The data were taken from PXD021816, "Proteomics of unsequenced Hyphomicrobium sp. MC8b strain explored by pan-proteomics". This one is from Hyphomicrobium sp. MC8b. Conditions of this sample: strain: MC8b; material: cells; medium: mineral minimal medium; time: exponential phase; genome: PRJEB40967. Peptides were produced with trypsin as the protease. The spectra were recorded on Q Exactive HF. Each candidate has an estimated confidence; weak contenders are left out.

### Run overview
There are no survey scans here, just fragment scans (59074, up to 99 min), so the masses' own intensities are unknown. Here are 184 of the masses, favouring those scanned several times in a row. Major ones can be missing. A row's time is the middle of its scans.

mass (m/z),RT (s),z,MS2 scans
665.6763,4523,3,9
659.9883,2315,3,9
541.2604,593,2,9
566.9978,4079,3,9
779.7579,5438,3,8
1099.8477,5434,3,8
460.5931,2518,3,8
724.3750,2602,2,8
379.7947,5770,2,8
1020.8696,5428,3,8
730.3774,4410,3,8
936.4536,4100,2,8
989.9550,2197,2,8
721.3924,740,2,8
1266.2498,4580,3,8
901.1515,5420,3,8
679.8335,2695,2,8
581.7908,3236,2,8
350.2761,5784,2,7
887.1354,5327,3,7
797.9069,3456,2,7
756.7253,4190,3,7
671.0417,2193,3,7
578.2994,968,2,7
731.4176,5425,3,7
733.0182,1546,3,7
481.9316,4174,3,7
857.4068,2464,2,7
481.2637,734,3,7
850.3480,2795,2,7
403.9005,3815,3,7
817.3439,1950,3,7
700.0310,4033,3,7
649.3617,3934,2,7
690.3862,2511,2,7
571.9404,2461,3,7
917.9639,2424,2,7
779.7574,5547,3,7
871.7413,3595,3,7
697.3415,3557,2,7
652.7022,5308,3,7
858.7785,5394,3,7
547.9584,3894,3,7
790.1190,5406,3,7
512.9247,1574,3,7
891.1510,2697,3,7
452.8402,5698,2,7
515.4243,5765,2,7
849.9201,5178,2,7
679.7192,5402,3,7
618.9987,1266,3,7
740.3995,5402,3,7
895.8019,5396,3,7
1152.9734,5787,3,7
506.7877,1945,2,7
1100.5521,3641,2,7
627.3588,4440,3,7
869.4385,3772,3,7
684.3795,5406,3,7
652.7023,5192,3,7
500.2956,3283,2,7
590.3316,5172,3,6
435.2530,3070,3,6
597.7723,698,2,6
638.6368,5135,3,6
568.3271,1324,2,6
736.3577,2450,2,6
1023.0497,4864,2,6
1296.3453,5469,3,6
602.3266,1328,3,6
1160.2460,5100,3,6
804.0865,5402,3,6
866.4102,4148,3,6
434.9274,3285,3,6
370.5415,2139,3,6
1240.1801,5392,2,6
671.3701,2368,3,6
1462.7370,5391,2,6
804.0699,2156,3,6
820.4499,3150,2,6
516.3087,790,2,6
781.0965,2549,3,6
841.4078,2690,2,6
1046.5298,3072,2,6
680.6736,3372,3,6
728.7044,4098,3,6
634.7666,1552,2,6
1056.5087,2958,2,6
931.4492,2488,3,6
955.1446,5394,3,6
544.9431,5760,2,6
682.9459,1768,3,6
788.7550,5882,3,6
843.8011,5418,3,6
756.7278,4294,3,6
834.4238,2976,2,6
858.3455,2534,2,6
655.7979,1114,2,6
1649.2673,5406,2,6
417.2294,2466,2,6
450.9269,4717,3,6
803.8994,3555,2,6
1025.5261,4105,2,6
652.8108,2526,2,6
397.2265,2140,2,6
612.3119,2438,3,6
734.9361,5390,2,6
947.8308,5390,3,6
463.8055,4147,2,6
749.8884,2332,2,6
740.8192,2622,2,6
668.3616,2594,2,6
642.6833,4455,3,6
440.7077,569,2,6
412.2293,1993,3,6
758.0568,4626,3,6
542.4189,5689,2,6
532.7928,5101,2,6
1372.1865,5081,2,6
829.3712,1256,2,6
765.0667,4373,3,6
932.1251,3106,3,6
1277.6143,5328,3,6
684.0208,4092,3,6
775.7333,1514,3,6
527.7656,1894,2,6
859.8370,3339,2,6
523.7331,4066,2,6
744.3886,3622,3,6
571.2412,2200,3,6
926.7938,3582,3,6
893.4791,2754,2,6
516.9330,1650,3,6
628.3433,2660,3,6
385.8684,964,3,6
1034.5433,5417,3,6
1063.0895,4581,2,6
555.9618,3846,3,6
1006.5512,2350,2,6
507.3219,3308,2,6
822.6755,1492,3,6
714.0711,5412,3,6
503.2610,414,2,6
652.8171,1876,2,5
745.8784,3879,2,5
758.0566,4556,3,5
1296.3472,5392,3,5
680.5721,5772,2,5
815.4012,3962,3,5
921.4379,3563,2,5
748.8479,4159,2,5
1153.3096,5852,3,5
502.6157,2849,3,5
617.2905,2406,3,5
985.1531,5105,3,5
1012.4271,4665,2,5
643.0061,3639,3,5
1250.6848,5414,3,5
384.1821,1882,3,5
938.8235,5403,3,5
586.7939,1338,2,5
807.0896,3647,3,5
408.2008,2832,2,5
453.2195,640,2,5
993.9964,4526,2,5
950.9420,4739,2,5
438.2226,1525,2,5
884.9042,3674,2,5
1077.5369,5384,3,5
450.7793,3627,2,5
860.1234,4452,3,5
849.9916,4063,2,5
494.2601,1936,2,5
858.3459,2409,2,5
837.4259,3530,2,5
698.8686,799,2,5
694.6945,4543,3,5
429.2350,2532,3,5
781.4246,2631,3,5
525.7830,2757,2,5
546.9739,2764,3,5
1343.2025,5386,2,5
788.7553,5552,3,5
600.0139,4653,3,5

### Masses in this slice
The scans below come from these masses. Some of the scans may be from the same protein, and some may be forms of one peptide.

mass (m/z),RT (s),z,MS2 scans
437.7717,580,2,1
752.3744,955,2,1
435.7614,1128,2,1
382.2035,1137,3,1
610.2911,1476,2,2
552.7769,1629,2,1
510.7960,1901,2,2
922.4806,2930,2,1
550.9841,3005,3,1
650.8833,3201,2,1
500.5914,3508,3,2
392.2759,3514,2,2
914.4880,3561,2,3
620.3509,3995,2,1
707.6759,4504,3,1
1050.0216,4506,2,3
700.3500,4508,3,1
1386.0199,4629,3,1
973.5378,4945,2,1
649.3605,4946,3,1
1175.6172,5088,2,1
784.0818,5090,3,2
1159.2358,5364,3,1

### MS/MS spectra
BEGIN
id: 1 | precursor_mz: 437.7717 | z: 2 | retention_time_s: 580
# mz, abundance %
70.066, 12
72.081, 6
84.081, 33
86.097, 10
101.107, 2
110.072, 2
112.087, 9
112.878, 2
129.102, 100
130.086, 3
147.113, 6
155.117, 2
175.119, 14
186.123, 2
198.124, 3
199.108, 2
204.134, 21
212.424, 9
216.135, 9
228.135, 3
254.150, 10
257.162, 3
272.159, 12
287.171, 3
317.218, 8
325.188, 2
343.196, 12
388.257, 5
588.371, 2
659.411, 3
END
Putative peptide: SKATVAIGK
Conf.: 99%
Also possible: none
From: Enoyl-CoA hydratase domain-containing protein 3, mitochondrial (SAMN04488557_1656, A0A1I7ND56, Hyphomicrobium facile)
Identified fragments:
- immonium V, 72.08
- immonium K-17, 84.08
- immonium L/I, 86.10
- immonium K, 101.11
- y1-18, 129.10
- y1-17, 130.09
- y1, 147.11
- y2-18, 186.12
- b2-18, 198.12
- b2-17, 199.11
- y2, 204.13
- b2, 216.14
- internal ATV-18, 254.15
- internal ATV, 272.16
- b3, 287.17
- y3, 317.22
- internal ATVA, 343.20
- y4, 388.26
- y6, 588.37
- y7, 659.41

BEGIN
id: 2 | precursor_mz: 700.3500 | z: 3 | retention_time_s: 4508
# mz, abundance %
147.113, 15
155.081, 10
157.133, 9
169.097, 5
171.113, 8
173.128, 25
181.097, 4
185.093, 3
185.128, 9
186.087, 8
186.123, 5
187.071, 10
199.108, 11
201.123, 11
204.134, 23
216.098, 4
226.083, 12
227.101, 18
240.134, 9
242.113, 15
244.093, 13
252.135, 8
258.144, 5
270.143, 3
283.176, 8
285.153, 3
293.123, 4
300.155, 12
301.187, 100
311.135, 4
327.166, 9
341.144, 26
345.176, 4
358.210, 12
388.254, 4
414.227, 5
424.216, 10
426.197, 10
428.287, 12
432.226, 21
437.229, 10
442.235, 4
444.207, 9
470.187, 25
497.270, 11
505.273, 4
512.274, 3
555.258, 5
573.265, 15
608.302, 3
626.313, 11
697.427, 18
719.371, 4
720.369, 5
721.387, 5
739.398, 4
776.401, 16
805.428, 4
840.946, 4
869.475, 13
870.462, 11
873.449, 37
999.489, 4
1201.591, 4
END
Putative peptide: SGLGELSLPENEPGSSIMPGK
Conf.: 90%
Also possible: none
From: Fumarate hydratase class II (fumC, A0A1I7NPU0, Hyphomicrobium facile)
Identified fragments:
- y1, 147.11
- y2-18, 186.12
- y2, 204.13
- b3-18, 240.13
- internal PGS, 242.11
- b3, 258.14
- y3-18, 283.18
- internal LGE, 300.16
- y3, 301.19
- internal PEN, 341.14
- internal GSSI, 345.18
- b5-18, 426.20
- y4, 432.23
- y9(2+), 437.23
- b5, 444.21
- internal PENE, 470.19
- internal PGSSIM, 573.27
- b7-18, 626.31
- y7, 719.37
- b8-18, 739.40
- y8, 776.40
- y9, 873.45

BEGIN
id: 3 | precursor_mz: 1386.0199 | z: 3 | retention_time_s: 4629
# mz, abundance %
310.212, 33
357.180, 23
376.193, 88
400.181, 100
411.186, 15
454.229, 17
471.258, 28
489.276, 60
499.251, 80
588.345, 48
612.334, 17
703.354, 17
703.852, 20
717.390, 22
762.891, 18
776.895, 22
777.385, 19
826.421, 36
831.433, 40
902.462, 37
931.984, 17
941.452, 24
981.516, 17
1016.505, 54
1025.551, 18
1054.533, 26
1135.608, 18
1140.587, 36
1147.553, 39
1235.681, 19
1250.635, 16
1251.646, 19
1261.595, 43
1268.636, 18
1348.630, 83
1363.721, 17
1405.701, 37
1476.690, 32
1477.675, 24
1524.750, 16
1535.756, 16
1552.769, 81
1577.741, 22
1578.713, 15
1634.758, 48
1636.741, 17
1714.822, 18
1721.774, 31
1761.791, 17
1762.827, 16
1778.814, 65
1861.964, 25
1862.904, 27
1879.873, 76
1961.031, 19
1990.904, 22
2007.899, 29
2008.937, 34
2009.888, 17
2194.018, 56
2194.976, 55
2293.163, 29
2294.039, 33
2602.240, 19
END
Putative peptide: AAQEVIEGKLDDHFPLVVWQTGSGTQSNMNANEVISNR with an M+1 precursor
Conf.: 98%
Also possible: none
From: Fumarate hydratase class II (fumC, A0A1I7NPU0, Hyphomicrobium facile)
Identified fragments:
- internal PLV, 310.21
- y3, 376.19
- b4, 400.18
- a5, 471.26
- y4, 489.28
- b5, 499.25
- y5, 588.35
- b6, 612.33
- b13(2+), 703.85
- y6, 717.39
- b14(2+), 777.39
- y7, 831.43
- y8, 902.46
- b17(2+), 931.98
- b18(2+), 981.52
- y9, 1016.51
- y10, 1147.55
- y11, 1261.60
- y12, 1348.63
- y13, 1476.69
- b14-18, 1535.76
- y14, 1577.74
- y15, 1634.76
- y16, 1721.77
- y17-17, 1761.79
- y17, 1778.81
- y18, 1879.87
- y19-17, 1990.90
- y19, 2007.90
- y20, 2194.02
- y24, 2602.24

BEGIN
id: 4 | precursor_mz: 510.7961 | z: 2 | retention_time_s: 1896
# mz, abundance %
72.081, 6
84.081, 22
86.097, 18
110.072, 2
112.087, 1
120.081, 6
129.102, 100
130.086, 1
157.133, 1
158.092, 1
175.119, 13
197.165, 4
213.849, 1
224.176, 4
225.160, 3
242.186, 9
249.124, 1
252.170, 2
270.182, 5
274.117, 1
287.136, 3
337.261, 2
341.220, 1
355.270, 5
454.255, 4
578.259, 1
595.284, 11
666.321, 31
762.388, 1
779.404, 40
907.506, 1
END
Putative peptide: LKLAGSFER
Conf.: 99%
Also possible: none
From: Outer membrane protein assembly factor BamA (bamA, A0A1I7NFZ1, Hyphomicrobium facile)
Identified fragments:
- immonium K-17, 84.08
- immonium L/I, 86.10
- immonium R-17, 112.09
- immonium F, 120.08
- y1-17, 158.09
- y1, 175.12
- b2-18, 224.18
- b2-17, 225.16
- b2, 242.19
- y2-17, 287.14
- b3-18, 337.26
- b3, 355.27
- y8(2+), 454.26
- y5-17, 578.26
- y5, 595.28
- y6, 666.32
- y7, 779.40
- y8, 907.51

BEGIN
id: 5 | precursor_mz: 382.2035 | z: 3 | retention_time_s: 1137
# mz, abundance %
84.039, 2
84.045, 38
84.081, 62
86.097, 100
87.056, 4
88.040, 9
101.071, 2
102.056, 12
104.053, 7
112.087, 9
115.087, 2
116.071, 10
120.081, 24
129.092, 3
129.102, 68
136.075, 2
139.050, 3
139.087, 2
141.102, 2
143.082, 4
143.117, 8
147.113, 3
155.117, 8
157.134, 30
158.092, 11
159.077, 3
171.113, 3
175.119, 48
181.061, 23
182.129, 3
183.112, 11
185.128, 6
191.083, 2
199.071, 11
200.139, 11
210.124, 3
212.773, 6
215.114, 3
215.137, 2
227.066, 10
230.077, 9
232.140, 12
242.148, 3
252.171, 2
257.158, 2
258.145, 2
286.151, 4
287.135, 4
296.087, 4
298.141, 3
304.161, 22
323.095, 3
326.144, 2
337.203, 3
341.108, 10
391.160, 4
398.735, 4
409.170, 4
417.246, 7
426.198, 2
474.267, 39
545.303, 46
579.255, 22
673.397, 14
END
Putative peptide: EDNIKAGLER
Conf.: 99%
Also possible: none
From: a variant or close relative of Fumarate hydratase class II (fumC, A0A1I7NPU0, Hyphomicrobium facile)
Identified fragments:
- immonium E-18, 84.05
- immonium K-17, 84.08
- immonium L/I, 86.10
- immonium N, 87.06
- immonium D, 88.04
- a1, 102.06
- immonium R-17, 112.09
- internal GL-28, 143.12
- y1-17, 158.09
- internal GL, 171.11
- y1, 175.12
- internal KA, 200.14
- b2-18, 227.07
- internal DN, 230.08
- internal AGL, 242.15
- internal KAG, 257.16
- y2-18, 286.15
- y2-17, 287.14
- y2, 304.16
- y6(2+), 337.20
- b3-18, 341.11
- y3, 417.25
- y4, 474.27
- y5, 545.30
- y6, 673.40

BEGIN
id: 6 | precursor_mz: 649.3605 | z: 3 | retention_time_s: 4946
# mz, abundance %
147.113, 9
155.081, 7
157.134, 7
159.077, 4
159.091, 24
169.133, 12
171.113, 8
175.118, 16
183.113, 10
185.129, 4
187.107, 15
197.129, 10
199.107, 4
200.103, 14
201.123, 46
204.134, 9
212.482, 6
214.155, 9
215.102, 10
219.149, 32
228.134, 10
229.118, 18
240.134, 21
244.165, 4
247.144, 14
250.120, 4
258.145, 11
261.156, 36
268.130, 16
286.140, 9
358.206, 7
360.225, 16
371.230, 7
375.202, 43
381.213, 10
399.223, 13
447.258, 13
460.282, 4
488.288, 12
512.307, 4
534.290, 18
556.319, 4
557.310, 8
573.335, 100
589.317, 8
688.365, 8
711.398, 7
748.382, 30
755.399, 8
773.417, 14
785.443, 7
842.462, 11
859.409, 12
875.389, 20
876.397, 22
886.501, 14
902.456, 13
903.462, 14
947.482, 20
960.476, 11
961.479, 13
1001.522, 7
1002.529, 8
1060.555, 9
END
Putative peptide: FVQIPTSLLAQVDSSVGGK
Conf.: 99%
Also possible: none
From: Multifunctional fusion protein (aroK, A0A1I7NS25, Hyphomicrobium facile)
Identified fragments:
- y1, 147.11
- y2-17, 187.11
- y2, 204.13
- a2, 219.15
- b2, 247.14
- y3, 261.16
- internal PTS-18, 268.13
- internal PTS, 286.14
- y4, 360.23
- b3, 375.20
- internal IPTS, 399.22
- y5, 447.26
- b4, 488.29
- internal PTSLL, 512.31
- y6, 534.29
- y8, 748.38
- b7-18, 755.40
- b7, 773.42
- y9-17, 859.41
- b8, 886.50
- y10, 947.48
- y11, 1060.56

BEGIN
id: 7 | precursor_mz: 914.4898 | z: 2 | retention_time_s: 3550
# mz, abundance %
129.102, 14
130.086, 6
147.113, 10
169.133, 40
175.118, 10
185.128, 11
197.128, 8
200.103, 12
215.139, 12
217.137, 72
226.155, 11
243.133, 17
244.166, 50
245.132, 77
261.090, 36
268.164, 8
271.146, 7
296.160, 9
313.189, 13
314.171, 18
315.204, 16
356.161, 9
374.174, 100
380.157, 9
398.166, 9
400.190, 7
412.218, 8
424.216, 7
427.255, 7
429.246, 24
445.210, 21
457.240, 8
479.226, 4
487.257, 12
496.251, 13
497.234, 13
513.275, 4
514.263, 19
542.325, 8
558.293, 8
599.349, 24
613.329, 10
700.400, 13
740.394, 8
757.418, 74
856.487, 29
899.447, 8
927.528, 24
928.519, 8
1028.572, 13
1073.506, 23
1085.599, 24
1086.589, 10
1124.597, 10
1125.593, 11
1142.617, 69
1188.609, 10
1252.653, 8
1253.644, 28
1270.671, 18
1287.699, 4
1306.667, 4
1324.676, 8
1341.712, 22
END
Putative peptide: LMELAQGGTAVGTGLNAPK
Conf.: 99%
Also possible: none
From: Fumarate hydratase class II (fumC, A0A1I7NPU0, Hyphomicrobium facile)
Identified fragments:
- y1-18, 129.10
- y1-17, 130.09
- y1, 147.11
- internal LA, 185.13
- internal AQ, 200.10
- internal EL-28, 215.14
- a2, 217.14
- y2-18, 226.16
- internal EL, 243.13
- y2, 244.17
- b2, 245.13
- internal ME, 261.09
- internal ELA-18, 296.16
- internal LAQ, 313.19
- internal ELA, 314.17
- y3, 315.20
- b3-18, 356.16
- b3, 374.17
- y4-17, 412.22
- y4, 429.25
- internal MELA, 445.21
- b4, 487.26
- y5, 542.33
- b5, 558.29
- y6, 599.35
- y7, 700.40
- y8-17, 740.39
- y8, 757.42
- y9, 856.49
- y10, 927.53
- y11, 1028.57
- y12, 1085.60
- y13-18, 1124.60
- y13-17, 1125.59
- y13, 1142.62
- y14-18, 1252.65
- y14-17, 1253.64
- y14, 1270.67
- y15-17, 1324.68
- y15, 1341.71

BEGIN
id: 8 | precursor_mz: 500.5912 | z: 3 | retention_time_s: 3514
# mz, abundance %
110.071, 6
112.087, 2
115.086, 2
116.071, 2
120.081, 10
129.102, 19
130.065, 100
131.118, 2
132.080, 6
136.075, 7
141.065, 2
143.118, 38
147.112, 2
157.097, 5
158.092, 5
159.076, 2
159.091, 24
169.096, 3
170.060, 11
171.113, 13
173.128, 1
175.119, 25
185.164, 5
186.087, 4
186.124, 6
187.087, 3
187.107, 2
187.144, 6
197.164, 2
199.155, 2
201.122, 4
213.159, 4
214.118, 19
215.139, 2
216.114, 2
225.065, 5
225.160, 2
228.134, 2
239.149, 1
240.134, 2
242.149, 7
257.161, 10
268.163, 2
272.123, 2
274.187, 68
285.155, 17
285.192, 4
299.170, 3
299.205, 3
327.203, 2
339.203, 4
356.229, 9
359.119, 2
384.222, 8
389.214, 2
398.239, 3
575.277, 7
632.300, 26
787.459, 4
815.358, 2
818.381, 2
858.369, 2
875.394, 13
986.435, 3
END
Putative peptide: AIGGVVQGWGGEDVR
Conf.: 99%
Also possible: none
From: Outer membrane protein assembly factor BamA (bamA, A0A1I7NFZ1, Hyphomicrobium facile)
Identified fragments:
- immonium R-17, 112.09
- y1-17, 158.09
- immonium W, 159.09
- y1, 175.12
- internal GGV, 214.12
- internal IGG, 228.13
- b3, 242.15
- y2-17, 257.16
- y2, 274.19
- internal VQG, 285.16
- b4, 299.17
- internal VVQ, 327.20
- internal GGED, 359.12
- internal GVVQ, 384.22
- y3, 389.21
- b5, 398.24
- y5, 575.28
- y6, 632.30
- y7, 818.38
- y8-17, 858.37
- y8, 875.39
- y9-17, 986.44

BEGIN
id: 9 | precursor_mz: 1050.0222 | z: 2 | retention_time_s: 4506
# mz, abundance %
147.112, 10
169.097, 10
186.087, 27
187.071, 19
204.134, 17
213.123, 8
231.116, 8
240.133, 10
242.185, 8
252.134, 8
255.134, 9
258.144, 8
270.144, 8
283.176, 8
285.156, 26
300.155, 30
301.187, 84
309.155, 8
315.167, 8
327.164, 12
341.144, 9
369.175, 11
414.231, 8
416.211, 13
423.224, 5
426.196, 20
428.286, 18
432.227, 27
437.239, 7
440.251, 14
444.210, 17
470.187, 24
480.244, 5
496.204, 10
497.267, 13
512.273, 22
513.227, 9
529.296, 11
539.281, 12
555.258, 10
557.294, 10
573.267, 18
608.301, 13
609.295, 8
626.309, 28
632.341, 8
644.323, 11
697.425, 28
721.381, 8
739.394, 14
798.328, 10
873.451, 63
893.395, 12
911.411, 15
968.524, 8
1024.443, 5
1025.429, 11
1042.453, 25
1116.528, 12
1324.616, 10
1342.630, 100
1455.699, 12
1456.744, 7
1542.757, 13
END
The same neutral mass as scan 2, at another charge and at about the same time. The peaks in common include scan 2's b3, b5, y1, y2, y3, y4 and y9.
Putative peptide: SGLGELSLPENEPGSSIMPGK
Conf.: 99%
Also possible: none
From: Fumarate hydratase class II (fumC, A0A1I7NPU0, Hyphomicrobium facile)
Identified fragments:
- y1, 147.11
- internal GE, 187.07
- y2, 204.13
- b3-18, 240.13
- b3, 258.14
- y3-18, 283.18
- internal LGE, 300.16
- y3, 301.19
- b4, 315.17
- internal PEN, 341.14
- a5, 416.21
- b5-18, 426.20
- y4, 432.23
- b5, 444.21
- internal PENE, 470.19
- a6, 529.30
- b6-18, 539.28
- b6, 557.29
- internal PGSSIM, 573.27
- b7-18, 626.31
- y6, 632.34
- b7, 644.32
- b8-18, 739.39
- y9, 873.45
- y11, 1116.53
- y13-18, 1324.62
- y13, 1342.63
- y14, 1455.70
- y15, 1542.76

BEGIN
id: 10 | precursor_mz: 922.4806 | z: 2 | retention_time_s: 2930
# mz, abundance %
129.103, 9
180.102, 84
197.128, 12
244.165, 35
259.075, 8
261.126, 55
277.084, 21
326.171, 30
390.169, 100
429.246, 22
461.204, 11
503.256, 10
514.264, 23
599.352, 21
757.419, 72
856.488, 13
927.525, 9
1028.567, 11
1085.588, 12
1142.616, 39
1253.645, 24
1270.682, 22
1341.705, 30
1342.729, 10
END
Against scan 7, this peptide measures about 15.98 Da heavier. The peaks in common include that scan's y8, y9, y10, y11, y12, y13, y14 and y15.
Putative peptide: LM[Oxidation]ELAQGGTAVGTGLNAPK
Conf.: 99%
Also possible: none
From: Fumarate hydratase class II (fumC, A0A1I7NPU0, Hyphomicrobium facile)
Identified fragments:
- y1-18, 129.10
- b2-64, 197.13
- y2, 244.17
- internal M[Oxidation]E-18, 259.08
- b2, 261.13
- internal M[Oxidation]E, 277.08
- b3-64, 326.17
- b3, 390.17
- y4, 429.25
- internal M[Oxidation]ELA, 461.20
- b4, 503.26
- y6, 599.35
- y8, 757.42
- y9, 856.49
- y10, 927.53
- y11, 1028.57
- y12, 1085.59
- y13, 1142.62
- y14-17, 1253.65
- y14, 1270.68
- y15, 1341.71

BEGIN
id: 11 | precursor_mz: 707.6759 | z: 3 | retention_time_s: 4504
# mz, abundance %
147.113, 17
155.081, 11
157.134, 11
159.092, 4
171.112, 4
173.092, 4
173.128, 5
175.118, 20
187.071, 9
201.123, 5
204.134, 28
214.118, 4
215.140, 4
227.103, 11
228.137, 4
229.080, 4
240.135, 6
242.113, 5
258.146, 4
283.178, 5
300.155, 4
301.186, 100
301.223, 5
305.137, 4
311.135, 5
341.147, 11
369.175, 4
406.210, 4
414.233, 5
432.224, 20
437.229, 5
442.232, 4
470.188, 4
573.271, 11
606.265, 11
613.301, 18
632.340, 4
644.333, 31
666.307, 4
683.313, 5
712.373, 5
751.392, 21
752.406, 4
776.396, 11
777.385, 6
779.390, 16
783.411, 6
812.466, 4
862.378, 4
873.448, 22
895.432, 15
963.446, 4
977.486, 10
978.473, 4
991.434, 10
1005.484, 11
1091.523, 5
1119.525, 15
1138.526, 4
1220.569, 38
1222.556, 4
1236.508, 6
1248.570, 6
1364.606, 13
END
Compared with scan 9, the neutral mass is about 21.98 Da heavier. The peaks in common include scan 9's b3, b7, y1, y2, y3, y4, y6 and y9. Shifted by that mass: scan 9's y11 to 1138.53, y13 to 1364.61.
Putative peptide: SGLGELSLPENEPGSSIMPGK plus a sodium ion in place of a proton (+21.982 Da), site not determined
Conf.: 90%
Also possible: none
From: Fumarate hydratase class II (fumC, A0A1I7NPU0, Hyphomicrobium facile)
Identified fragments:
- y1, 147.11
- internal PG, 155.08
- internal GL, 171.11
- internal LS-28, 173.13
- internal GE, 187.07
- internal LS, 201.12
- y2, 204.13
- internal PE, 227.10
- b3-18, 240.14
- internal PGS, 242.11
- b3, 258.15
- y3-18, 283.18
- internal LGE, 300.16
- y3, 301.19
- internal PEN, 341.15
- y4, 432.22
- y9(2+), 437.23
- internal PGSSI, 442.23
- internal PGSSIM, 573.27
- y6, 632.34
- b7, 644.33
- y8, 776.40
- y9, 873.45
- y11, 1138.53
- a12, 1220.57
- b12, 1248.57
- y13, 1364.61

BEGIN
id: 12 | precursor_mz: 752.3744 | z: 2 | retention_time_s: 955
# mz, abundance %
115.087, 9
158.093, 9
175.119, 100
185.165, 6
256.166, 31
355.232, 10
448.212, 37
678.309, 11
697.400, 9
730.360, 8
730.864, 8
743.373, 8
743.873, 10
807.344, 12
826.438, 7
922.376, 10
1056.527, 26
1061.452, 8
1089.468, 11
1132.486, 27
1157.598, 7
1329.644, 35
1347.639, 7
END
Putative peptide: AAIVARDETETGDR
Conf.: 99%
Also possible: none
From: Multifunctional fusion protein (aroK, A0A1I7NS25, Hyphomicrobium facile)
Identified fragments:
- a2, 115.09
- y1-17, 158.09
- y1, 175.12
- b3, 256.17
- b4, 355.23
- y4, 448.21
- y6, 678.31
- b7, 697.40
- p-18(2+), 743.37
- p-17(2+), 743.87
- y7, 807.34
- b8, 826.44
- y8, 922.38
- b10, 1056.53
- y9-17, 1061.45
- y10-17, 1132.49
- b11, 1157.60
- b13, 1329.64

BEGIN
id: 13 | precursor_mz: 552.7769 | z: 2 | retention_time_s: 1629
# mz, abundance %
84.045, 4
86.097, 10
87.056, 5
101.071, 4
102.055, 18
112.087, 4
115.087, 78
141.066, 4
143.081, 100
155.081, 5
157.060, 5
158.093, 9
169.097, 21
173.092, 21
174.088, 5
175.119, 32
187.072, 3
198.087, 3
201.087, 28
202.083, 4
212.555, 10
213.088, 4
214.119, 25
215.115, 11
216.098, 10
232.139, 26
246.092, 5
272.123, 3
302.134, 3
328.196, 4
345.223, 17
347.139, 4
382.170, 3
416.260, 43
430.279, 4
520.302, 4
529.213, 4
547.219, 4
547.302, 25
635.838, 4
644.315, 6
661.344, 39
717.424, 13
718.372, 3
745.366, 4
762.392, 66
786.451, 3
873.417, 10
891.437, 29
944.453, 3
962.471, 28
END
Putative peptide: AAAETNMALGR
Conf.: 99%
Also possible: none
From: Fumarate hydratase class II (fumC, A0A1I7NPU0, Hyphomicrobium facile)
Identified fragments:
- immonium E-18, 84.05
- immonium L/I, 86.10
- immonium N, 87.06
- immonium E, 102.06
- immonium R-17, 112.09
- a2, 115.09
- b2, 143.08
- y1-17, 158.09
- internal AE-28, 173.09
- y1, 175.12
- internal TN-18, 198.09
- internal AE, 201.09
- b3, 214.12
- y2-17, 215.12
- internal TN, 216.10
- y2, 232.14
- internal NM, 246.09
- internal AAE, 272.12
- internal AET, 302.13
- y3-17, 328.20
- y3, 345.22
- internal TNM, 347.14
- y4, 416.26
- y5, 547.30
- y6-17, 644.32
- y6, 661.34
- y7-17, 745.37
- y7, 762.39
- b9, 873.42
- y8, 891.44
- y9-18, 944.45
- y9, 962.47

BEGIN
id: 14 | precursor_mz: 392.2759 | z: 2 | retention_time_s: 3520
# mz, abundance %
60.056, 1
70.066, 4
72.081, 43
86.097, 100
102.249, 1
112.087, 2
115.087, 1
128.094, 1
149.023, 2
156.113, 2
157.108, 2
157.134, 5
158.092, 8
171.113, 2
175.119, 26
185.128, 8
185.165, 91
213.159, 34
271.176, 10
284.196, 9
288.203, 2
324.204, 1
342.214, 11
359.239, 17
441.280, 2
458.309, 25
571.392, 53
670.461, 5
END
Putative peptide: IVVLALR
Conf.: 70%
Also possible: IVLVALR (confidence 20%)
The peaks leave doubt about the order of one residue pair.
From: Electron transfer flavoprotein alpha/beta-subunit (HYPDE_25238, N0BDT6, Hyphomicrobium denitrificans), if the peptide is right
Identified fragments for the first candidate:
- immonium V, 72.08
- immonium L/I, 86.10
- immonium R-17, 112.09
- y1-18, 157.11
- internal LA-28, 157.13
- y1-17, 158.09
- y1, 175.12
- internal LA, 185.13
- a2, 185.17
- b2, 213.16
- y2-17, 271.18
- internal VLA, 284.20
- y2, 288.20
- y3-17, 342.21
- y3, 359.24
- y5, 571.39
- y6, 670.46

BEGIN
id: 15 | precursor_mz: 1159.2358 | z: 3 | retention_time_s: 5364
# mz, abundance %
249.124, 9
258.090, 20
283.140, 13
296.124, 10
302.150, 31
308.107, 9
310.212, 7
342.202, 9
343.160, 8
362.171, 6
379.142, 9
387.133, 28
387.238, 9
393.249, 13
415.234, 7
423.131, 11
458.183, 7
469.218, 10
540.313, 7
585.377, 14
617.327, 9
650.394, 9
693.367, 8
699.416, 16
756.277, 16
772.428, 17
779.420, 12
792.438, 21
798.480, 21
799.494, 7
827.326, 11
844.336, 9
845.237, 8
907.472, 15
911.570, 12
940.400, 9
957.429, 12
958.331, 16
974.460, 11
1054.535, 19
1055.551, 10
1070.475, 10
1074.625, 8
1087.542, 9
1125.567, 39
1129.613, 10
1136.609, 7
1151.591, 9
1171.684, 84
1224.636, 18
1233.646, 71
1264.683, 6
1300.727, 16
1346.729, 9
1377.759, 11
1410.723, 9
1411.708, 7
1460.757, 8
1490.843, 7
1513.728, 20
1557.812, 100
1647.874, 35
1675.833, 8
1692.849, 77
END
Putative peptide: FC[Carbamidomethyl]DC[Carbamidomethyl]FDIPIVTFVDVPGFLPGTAQEYGGLIK
Conf.: 90%
Also possible: none
Identified fragments:
- b2, 308.11
- b3, 423.13
- y12(2+), 617.33
- y6, 650.39
- y7, 779.42
- y8, 907.47
- b7, 958.33
- y11, 1136.61
- y12, 1233.65
- y13, 1346.73
- y16, 1647.87

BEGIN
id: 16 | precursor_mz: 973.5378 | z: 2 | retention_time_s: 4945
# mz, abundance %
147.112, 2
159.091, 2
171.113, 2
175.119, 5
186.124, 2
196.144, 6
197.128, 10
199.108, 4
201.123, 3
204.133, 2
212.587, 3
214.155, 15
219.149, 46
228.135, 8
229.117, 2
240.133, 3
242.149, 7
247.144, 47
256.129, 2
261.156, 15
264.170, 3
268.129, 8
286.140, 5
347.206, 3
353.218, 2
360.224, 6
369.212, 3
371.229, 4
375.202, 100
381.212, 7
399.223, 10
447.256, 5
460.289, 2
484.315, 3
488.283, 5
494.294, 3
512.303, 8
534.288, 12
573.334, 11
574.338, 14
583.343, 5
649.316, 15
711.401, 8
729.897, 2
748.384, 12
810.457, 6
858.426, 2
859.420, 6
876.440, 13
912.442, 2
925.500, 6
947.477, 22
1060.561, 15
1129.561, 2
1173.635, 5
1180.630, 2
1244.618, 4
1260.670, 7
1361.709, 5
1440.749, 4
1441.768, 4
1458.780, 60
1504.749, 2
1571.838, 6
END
The same neutral mass as scan 6, in a different charge state and at about the same time. The peaks in common include scan 6's y2, y3, y4, y5, y6, y8, y10 and y11.
Putative peptide: FVQIPTSLLAQVDSSVGGK
Conf.: 99%
Also possible: none
From: Multifunctional fusion protein (aroK, A0A1I7NS25, Hyphomicrobium facile)
Identified fragments:
- y1, 147.11
- internal PT-28, 171.11
- y2-18, 186.12
- internal PT, 199.11
- internal SL, 201.12
- y2, 204.13
- internal QI-28, 214.16
- a2, 219.15
- internal VQ, 228.14
- internal QI, 242.15
- b2, 247.14
- y3, 261.16
- internal PTS-18, 268.13
- internal PTS, 286.14
- a3, 347.21
- y4, 360.22
- b3, 375.20
- internal IPTS, 399.22
- y5, 447.26
- a4, 460.29
- b4, 488.28
- internal PTSLL, 512.30
- y6, 534.29
- internal PTSLLA, 583.34
- y7, 649.32
- y15(2+), 729.90
- y8, 748.38
- y9-18, 858.43
- y9-17, 859.42
- y9, 876.44
- y10, 947.48
- y11, 1060.56
- y12, 1173.64
- y13, 1260.67
- y14, 1361.71
- y15-18, 1440.75
- y15-17, 1441.77
- y15, 1458.78
- y16, 1571.84

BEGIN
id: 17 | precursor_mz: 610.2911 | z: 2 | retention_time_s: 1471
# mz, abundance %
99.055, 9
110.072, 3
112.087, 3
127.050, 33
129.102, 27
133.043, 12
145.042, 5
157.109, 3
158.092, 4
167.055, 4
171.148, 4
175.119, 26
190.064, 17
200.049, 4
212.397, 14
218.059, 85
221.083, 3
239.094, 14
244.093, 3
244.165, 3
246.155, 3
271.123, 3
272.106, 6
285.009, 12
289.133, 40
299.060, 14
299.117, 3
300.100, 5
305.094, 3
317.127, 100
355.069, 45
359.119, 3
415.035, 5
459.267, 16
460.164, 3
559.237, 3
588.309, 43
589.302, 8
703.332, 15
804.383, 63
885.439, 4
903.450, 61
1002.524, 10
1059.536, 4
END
Putative peptide: C[Carbamidomethyl]GVVTDENVAR
Conf.: 99%
Also possible: none
From: Multifunctional fusion protein (aroK, A0A1I7NS25, Hyphomicrobium facile)
Identified fragments:
- immonium R-17, 112.09
- a1, 133.04
- y1-18, 157.11
- y1-17, 158.09
- y1, 175.12
- a2, 190.06
- b2-18, 200.05
- b2, 218.06
- internal EN, 244.09
- y2, 246.16
- a3, 289.13
- b3-18, 299.12
- b3, 317.13
- internal DEN, 359.12
- y4, 459.27
- internal TDEN, 460.16
- y5, 588.31
- y6, 703.33
- y7, 804.38
- y8-18, 885.44
- y8, 903.45
- y9, 1002.52
- y10, 1059.54

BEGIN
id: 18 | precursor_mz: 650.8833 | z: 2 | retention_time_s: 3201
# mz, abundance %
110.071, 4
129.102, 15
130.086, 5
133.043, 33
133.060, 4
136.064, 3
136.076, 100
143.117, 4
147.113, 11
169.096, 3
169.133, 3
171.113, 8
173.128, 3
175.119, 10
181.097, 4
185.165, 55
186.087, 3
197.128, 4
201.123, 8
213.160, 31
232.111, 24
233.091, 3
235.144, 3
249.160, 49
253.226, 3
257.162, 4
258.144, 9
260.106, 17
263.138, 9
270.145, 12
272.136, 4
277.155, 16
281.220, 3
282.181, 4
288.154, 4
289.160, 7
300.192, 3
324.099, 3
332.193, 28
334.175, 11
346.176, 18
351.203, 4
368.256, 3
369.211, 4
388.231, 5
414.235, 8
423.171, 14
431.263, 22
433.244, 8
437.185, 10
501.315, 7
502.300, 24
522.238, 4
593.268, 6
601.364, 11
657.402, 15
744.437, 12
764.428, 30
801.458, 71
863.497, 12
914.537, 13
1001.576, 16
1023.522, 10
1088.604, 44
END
Putative peptide: no reliable match
Some peaks fit a peptide that may have been co-isolated: LYC[Carbamidomethyl]VYVAVGQK [z=2] - y1 147.11, b2 277.16, y3 332.19, y4 431.26, b3 437.19, y5 502.30, y6 601.36, y7 764.43, y8 863.50

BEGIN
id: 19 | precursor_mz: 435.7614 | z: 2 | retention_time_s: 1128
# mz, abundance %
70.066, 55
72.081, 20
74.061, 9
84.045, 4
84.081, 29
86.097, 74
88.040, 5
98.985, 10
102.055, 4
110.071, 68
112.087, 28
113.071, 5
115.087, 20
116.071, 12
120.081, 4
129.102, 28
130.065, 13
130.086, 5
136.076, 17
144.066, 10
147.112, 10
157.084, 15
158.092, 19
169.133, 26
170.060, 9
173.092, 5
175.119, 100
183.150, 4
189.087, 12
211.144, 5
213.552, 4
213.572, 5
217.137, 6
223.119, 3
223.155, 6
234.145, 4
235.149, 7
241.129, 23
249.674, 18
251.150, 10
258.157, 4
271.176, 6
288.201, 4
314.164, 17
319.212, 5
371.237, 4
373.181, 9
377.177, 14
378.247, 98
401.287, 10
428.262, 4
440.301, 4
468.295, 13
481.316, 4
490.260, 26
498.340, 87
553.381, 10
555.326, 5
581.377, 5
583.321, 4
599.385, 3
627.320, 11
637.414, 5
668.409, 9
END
Putative peptide: DTRPLLR
Conf.: 75%
Also possible: none
From: a variant or close relative of Multifunctional fusion protein (aroK, A0A1I7NS25, Hyphomicrobium facile), if the peptide is right
Identified fragments:
- immonium P, 70.07
- immonium T, 74.06
- immonium L/I, 86.10
- a1, 88.04
- immonium R-17, 112.09
- y1-17, 158.09
- y1, 175.12
- internal PL-28, 183.15
- a2, 189.09
- internal PL, 211.14
- y4(2+), 249.67
- internal TR, 258.16
- y2-17, 271.18
- y2, 288.20
- y5-17(2+), 319.21
- b3, 373.18
- y6(2+), 378.25
- y3, 401.29
- internal TRPL, 468.30
- y4-17, 481.32
- y4, 498.34
- a5, 555.33
- b5, 583.32
- y5-17, 637.41

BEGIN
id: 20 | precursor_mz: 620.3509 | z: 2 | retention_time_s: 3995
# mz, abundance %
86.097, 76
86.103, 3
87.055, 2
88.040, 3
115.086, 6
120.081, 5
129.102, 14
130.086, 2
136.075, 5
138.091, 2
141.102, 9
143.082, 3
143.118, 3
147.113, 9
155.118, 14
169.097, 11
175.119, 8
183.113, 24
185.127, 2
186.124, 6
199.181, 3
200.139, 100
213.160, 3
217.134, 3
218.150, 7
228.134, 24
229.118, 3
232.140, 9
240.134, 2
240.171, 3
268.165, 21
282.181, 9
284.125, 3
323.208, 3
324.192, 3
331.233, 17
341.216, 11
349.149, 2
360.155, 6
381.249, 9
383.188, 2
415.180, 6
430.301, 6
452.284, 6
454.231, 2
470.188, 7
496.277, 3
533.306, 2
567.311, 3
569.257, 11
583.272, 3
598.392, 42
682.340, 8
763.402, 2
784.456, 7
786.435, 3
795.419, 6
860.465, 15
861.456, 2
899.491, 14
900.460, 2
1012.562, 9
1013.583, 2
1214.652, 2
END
Putative peptide: NLLDADPAVLAK
Conf.: 99%
Also possible: none
From: Histidine triad (HIT) family protein (SAMN04488557_0962, A0A1I7N0R0, Hyphomicrobium facile)
Identified fragments:
- immonium L/I, 86.10
- a1, 87.06
- immonium D, 88.04
- y1-18, 129.10
- y1-17, 130.09
- internal PA-28, 141.10
- y1, 147.11
- internal PA, 169.10
- internal LA, 185.13
- a2, 200.14
- internal VL, 213.16
- y2, 218.15
- b2, 228.13
- internal LD, 229.12
- internal PAV, 268.17
- internal ADP, 284.13
- b3-18, 323.21
- b3-17, 324.19
- y3, 331.23
- b3, 341.22
- internal PAVL, 381.25
- internal LDAD, 415.18
- y4, 430.30
- internal PAVLA, 452.28
- y6, 598.39
- y8, 784.46
- y9, 899.49
- y10, 1012.56

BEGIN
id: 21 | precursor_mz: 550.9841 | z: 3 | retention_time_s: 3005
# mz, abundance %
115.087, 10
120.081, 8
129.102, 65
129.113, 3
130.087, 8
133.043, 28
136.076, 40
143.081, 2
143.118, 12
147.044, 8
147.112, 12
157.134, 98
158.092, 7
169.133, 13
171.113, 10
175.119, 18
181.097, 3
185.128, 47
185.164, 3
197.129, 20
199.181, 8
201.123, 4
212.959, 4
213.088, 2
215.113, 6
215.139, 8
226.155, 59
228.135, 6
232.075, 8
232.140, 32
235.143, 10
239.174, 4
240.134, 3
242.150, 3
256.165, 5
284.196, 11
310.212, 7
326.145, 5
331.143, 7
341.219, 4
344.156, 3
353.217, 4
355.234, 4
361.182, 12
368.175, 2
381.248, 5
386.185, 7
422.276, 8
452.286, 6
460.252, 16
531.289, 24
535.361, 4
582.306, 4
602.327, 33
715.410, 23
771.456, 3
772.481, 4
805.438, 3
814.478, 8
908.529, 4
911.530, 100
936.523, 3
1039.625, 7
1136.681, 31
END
Putative peptide: GIVAC[Propionamide]PKPVIAAVEGR
Conf.: 70%
Also possible: none
From: Enoyl-CoA hydratase domain-containing protein 3, mitochondrial (SAMN04488557_1656, A0A1I7ND56, Hyphomicrobium facile), if the peptide is right
Identified fragments:
- immonium R, 129.11
- a2, 143.12
- y1-17, 158.09
- b2, 171.11
- y1, 175.12
- y3(2+), 181.10
- y2-17, 215.11
- y2, 232.14
- internal AAV, 242.15
- internal IAA, 256.17
- internal IVA, 284.20
- internal PVI, 310.21
- b4, 341.22
- y3-17, 344.16
- internal VIAA, 355.23
- y3, 361.18
- internal PVIA, 381.25
- internal PKPV, 422.28
- internal PVIAA, 452.29
- y4, 460.25
- y5, 531.29
- internal PKPVI, 535.36
- y6, 602.33
- y7, 715.41
- y8, 814.48
- y9, 911.53
- y10, 1039.63
- y11, 1136.68

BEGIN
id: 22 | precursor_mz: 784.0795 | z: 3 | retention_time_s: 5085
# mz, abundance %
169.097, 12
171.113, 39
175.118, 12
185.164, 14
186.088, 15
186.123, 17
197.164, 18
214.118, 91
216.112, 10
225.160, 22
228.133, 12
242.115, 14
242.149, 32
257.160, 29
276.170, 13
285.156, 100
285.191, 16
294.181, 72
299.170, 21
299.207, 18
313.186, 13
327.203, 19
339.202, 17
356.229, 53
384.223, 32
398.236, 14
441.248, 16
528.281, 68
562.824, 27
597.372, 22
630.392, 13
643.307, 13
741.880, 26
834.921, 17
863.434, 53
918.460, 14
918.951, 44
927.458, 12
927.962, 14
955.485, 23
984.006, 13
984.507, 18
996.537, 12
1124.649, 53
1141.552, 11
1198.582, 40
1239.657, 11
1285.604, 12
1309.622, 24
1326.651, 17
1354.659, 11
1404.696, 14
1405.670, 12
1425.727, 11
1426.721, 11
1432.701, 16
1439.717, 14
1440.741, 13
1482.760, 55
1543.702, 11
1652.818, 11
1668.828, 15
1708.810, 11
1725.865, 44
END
Relative to scan 8, this peptide measures about 850.46 Da heavier. The peaks in common include that scan's b3, b4 and b5. Shifted by that mass: scan 8's y2 to 1124.65 (y9 here), y3 to 1239.66 (y10 here), y5 to 1425.73 (y12 here), y6 to 1482.76 (y13 here), y7 to 1668.83 (y14 here).
Putative peptide: AIGGVVQGWGGEDVRLLDAYFK
Conf.: 99%
Also possible: none
From: Outer membrane protein assembly factor BamA (bamA, A0A1I7NFZ1, Hyphomicrobium facile)
Identified fragments:
- internal GGV, 214.12
- internal IGG, 228.13
- b3, 242.15
- y2-18, 276.17
- internal VQG, 285.16
- y2, 294.18
- b4, 299.17
- internal GGVV, 313.19
- internal VVQ, 327.20
- internal GVVQ, 384.22
- b5, 398.24
- y4, 528.28
- y9(2+), 562.82
- y5, 643.31
- y13(2+), 741.88
- y14(2+), 834.92
- y15(2+), 863.43
- y16-18(2+), 918.46
- y16-17(2+), 918.95
- y16(2+), 927.46
- y16(2+) iso1, 927.96
- y9, 1124.65
- y10, 1239.66
- y12, 1425.73
- y12 iso1, 1426.72
- y13, 1482.76
- y14, 1668.83
- y15-17, 1708.81
- y15, 1725.87

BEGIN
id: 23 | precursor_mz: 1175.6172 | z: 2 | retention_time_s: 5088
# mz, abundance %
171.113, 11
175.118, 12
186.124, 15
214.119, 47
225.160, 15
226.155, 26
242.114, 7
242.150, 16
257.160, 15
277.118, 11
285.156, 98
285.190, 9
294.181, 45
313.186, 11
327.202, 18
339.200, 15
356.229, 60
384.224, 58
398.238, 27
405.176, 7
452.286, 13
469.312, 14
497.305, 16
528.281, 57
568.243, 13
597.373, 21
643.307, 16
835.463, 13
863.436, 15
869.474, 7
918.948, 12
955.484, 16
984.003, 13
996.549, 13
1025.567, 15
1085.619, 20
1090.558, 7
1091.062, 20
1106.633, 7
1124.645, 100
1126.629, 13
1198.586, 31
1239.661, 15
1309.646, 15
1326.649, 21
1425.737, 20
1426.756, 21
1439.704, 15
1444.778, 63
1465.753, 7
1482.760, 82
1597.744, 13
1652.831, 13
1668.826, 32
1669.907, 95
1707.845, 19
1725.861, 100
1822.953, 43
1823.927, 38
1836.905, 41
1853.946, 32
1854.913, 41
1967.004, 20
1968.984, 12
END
Same neutral mass as scan 22, at another charge and at about the same time. The peaks in common include scan 22's y5, y9, y10, y12, y13, y14, y15 and y15(2+).
Putative peptide: AIGGVVQGWGGEDVRLLDAYFK
Conf.: 99%
Also possible: none
From: Outer membrane protein assembly factor BamA (bamA, A0A1I7NFZ1, Hyphomicrobium facile)
Identified fragments:
- internal IG, 171.11
- internal GGV, 214.12
- b3, 242.15
- internal VQG, 285.16
- y2, 294.18
- internal GGVV, 313.19
- internal VVQ, 327.20
- internal GVVQ, 384.22
- b5, 398.24
- a6, 469.31
- b6, 497.31
- y4, 528.28
- y5, 643.31
- y15(2+), 863.44
- y7, 869.47
- y16-17(2+), 918.95
- y8, 1025.57
- y9-18, 1106.63
- y9, 1124.65
- y10, 1239.66
- y12, 1425.74
- y13, 1482.76
- y14, 1668.83
- y15-18, 1707.85
- y15, 1725.86
- b18, 1822.95
- y16-17, 1836.91

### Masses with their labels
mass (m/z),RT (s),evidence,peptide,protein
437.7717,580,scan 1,SKATVAIGK,"Enoyl-CoA hydratase domain-containing protein 3, mitochondrial (A0A1I7ND56)"
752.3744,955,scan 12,AAIVARDETETGDR,aroK
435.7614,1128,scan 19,DTRPLLR (uncertain),"a variant or close relative of aroK, if the peptide is right"
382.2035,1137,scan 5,EDNIKAGLER,a variant or close relative of fumC
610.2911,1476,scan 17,C[Carbamidomethyl]GVVTDENVAR,aroK
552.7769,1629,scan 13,AAAETNMALGR,fumC
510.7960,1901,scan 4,LKLAGSFER,bamA
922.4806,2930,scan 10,LM[Oxidation]ELAQGGTAVGTGLNAPK,fumC
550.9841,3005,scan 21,GIVAC[Propionamide]PKPVIAAVEGR (uncertain),"Enoyl-CoA hydratase domain-containing protein 3, mitochondrial (A0A1I7ND56), if the peptide is right"
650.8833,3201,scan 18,unknown,-
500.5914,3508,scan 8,AIGGVVQGWGGEDVR,bamA
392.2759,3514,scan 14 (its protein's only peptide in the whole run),IVVLALR (uncertain),"Electron transfer flavoprotein alpha/beta-subunit (N0BDT6), if the peptide is right (rests on one peptide)"
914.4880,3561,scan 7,LMELAQGGTAVGTGLNAPK,fumC
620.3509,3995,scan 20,NLLDADPAVLAK,Histidine triad (HIT) family protein (A0A1I7N0R0)
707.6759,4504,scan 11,"SGLGELSLPENEPGSSIMPGK, carrying a sodium ion in place of a proton (+21.982 Da) at an undetermined site",fumC
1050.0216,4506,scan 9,SGLGELSLPENEPGSSIMPGK,fumC
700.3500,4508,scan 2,SGLGELSLPENEPGSSIMPGK,fumC
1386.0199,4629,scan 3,AAQEVIEGKLDDHFPLVVWQTGSGTQSNMNANEVISNR with an M+1 precursor,fumC
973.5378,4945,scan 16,FVQIPTSLLAQVDSSVGGK,aroK
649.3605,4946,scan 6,FVQIPTSLLAQVDSSVGGK,aroK
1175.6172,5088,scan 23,AIGGVVQGWGGEDVRLLDAYFK,bamA
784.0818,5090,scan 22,AIGGVVQGWGGEDVRLLDAYFK,bamA
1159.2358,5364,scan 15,FC[Carbamidomethyl]DC[Carbamidomethyl]FDIPIVTFVDVPGFLPGTAQEYGGLIK,-

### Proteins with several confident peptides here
- Scans 2, 3, 5, 7, 9, 10, 11 and 13: 5 peptides of Fumarate hydratase class II (fumC, A0A1I7NPU0, Hyphomicrobium facile) or of its close relatives.
- Scans 4, 8, 22 and 23: 3 peptides of Outer membrane protein assembly factor BamA (bamA, A0A1I7NFZ1, Hyphomicrobium facile). These scans cover residues 471-479 and 644-665 of its 795 residues.
- Scans 6, 12, 16 and 17: 3 peptides of Multifunctional fusion protein (aroK, A0A1I7NS25, Hyphomicrobium facile). These scans cover residues 288-298, 375-393 and 478-491 of its 618 residues. Scan 19 may belong here too.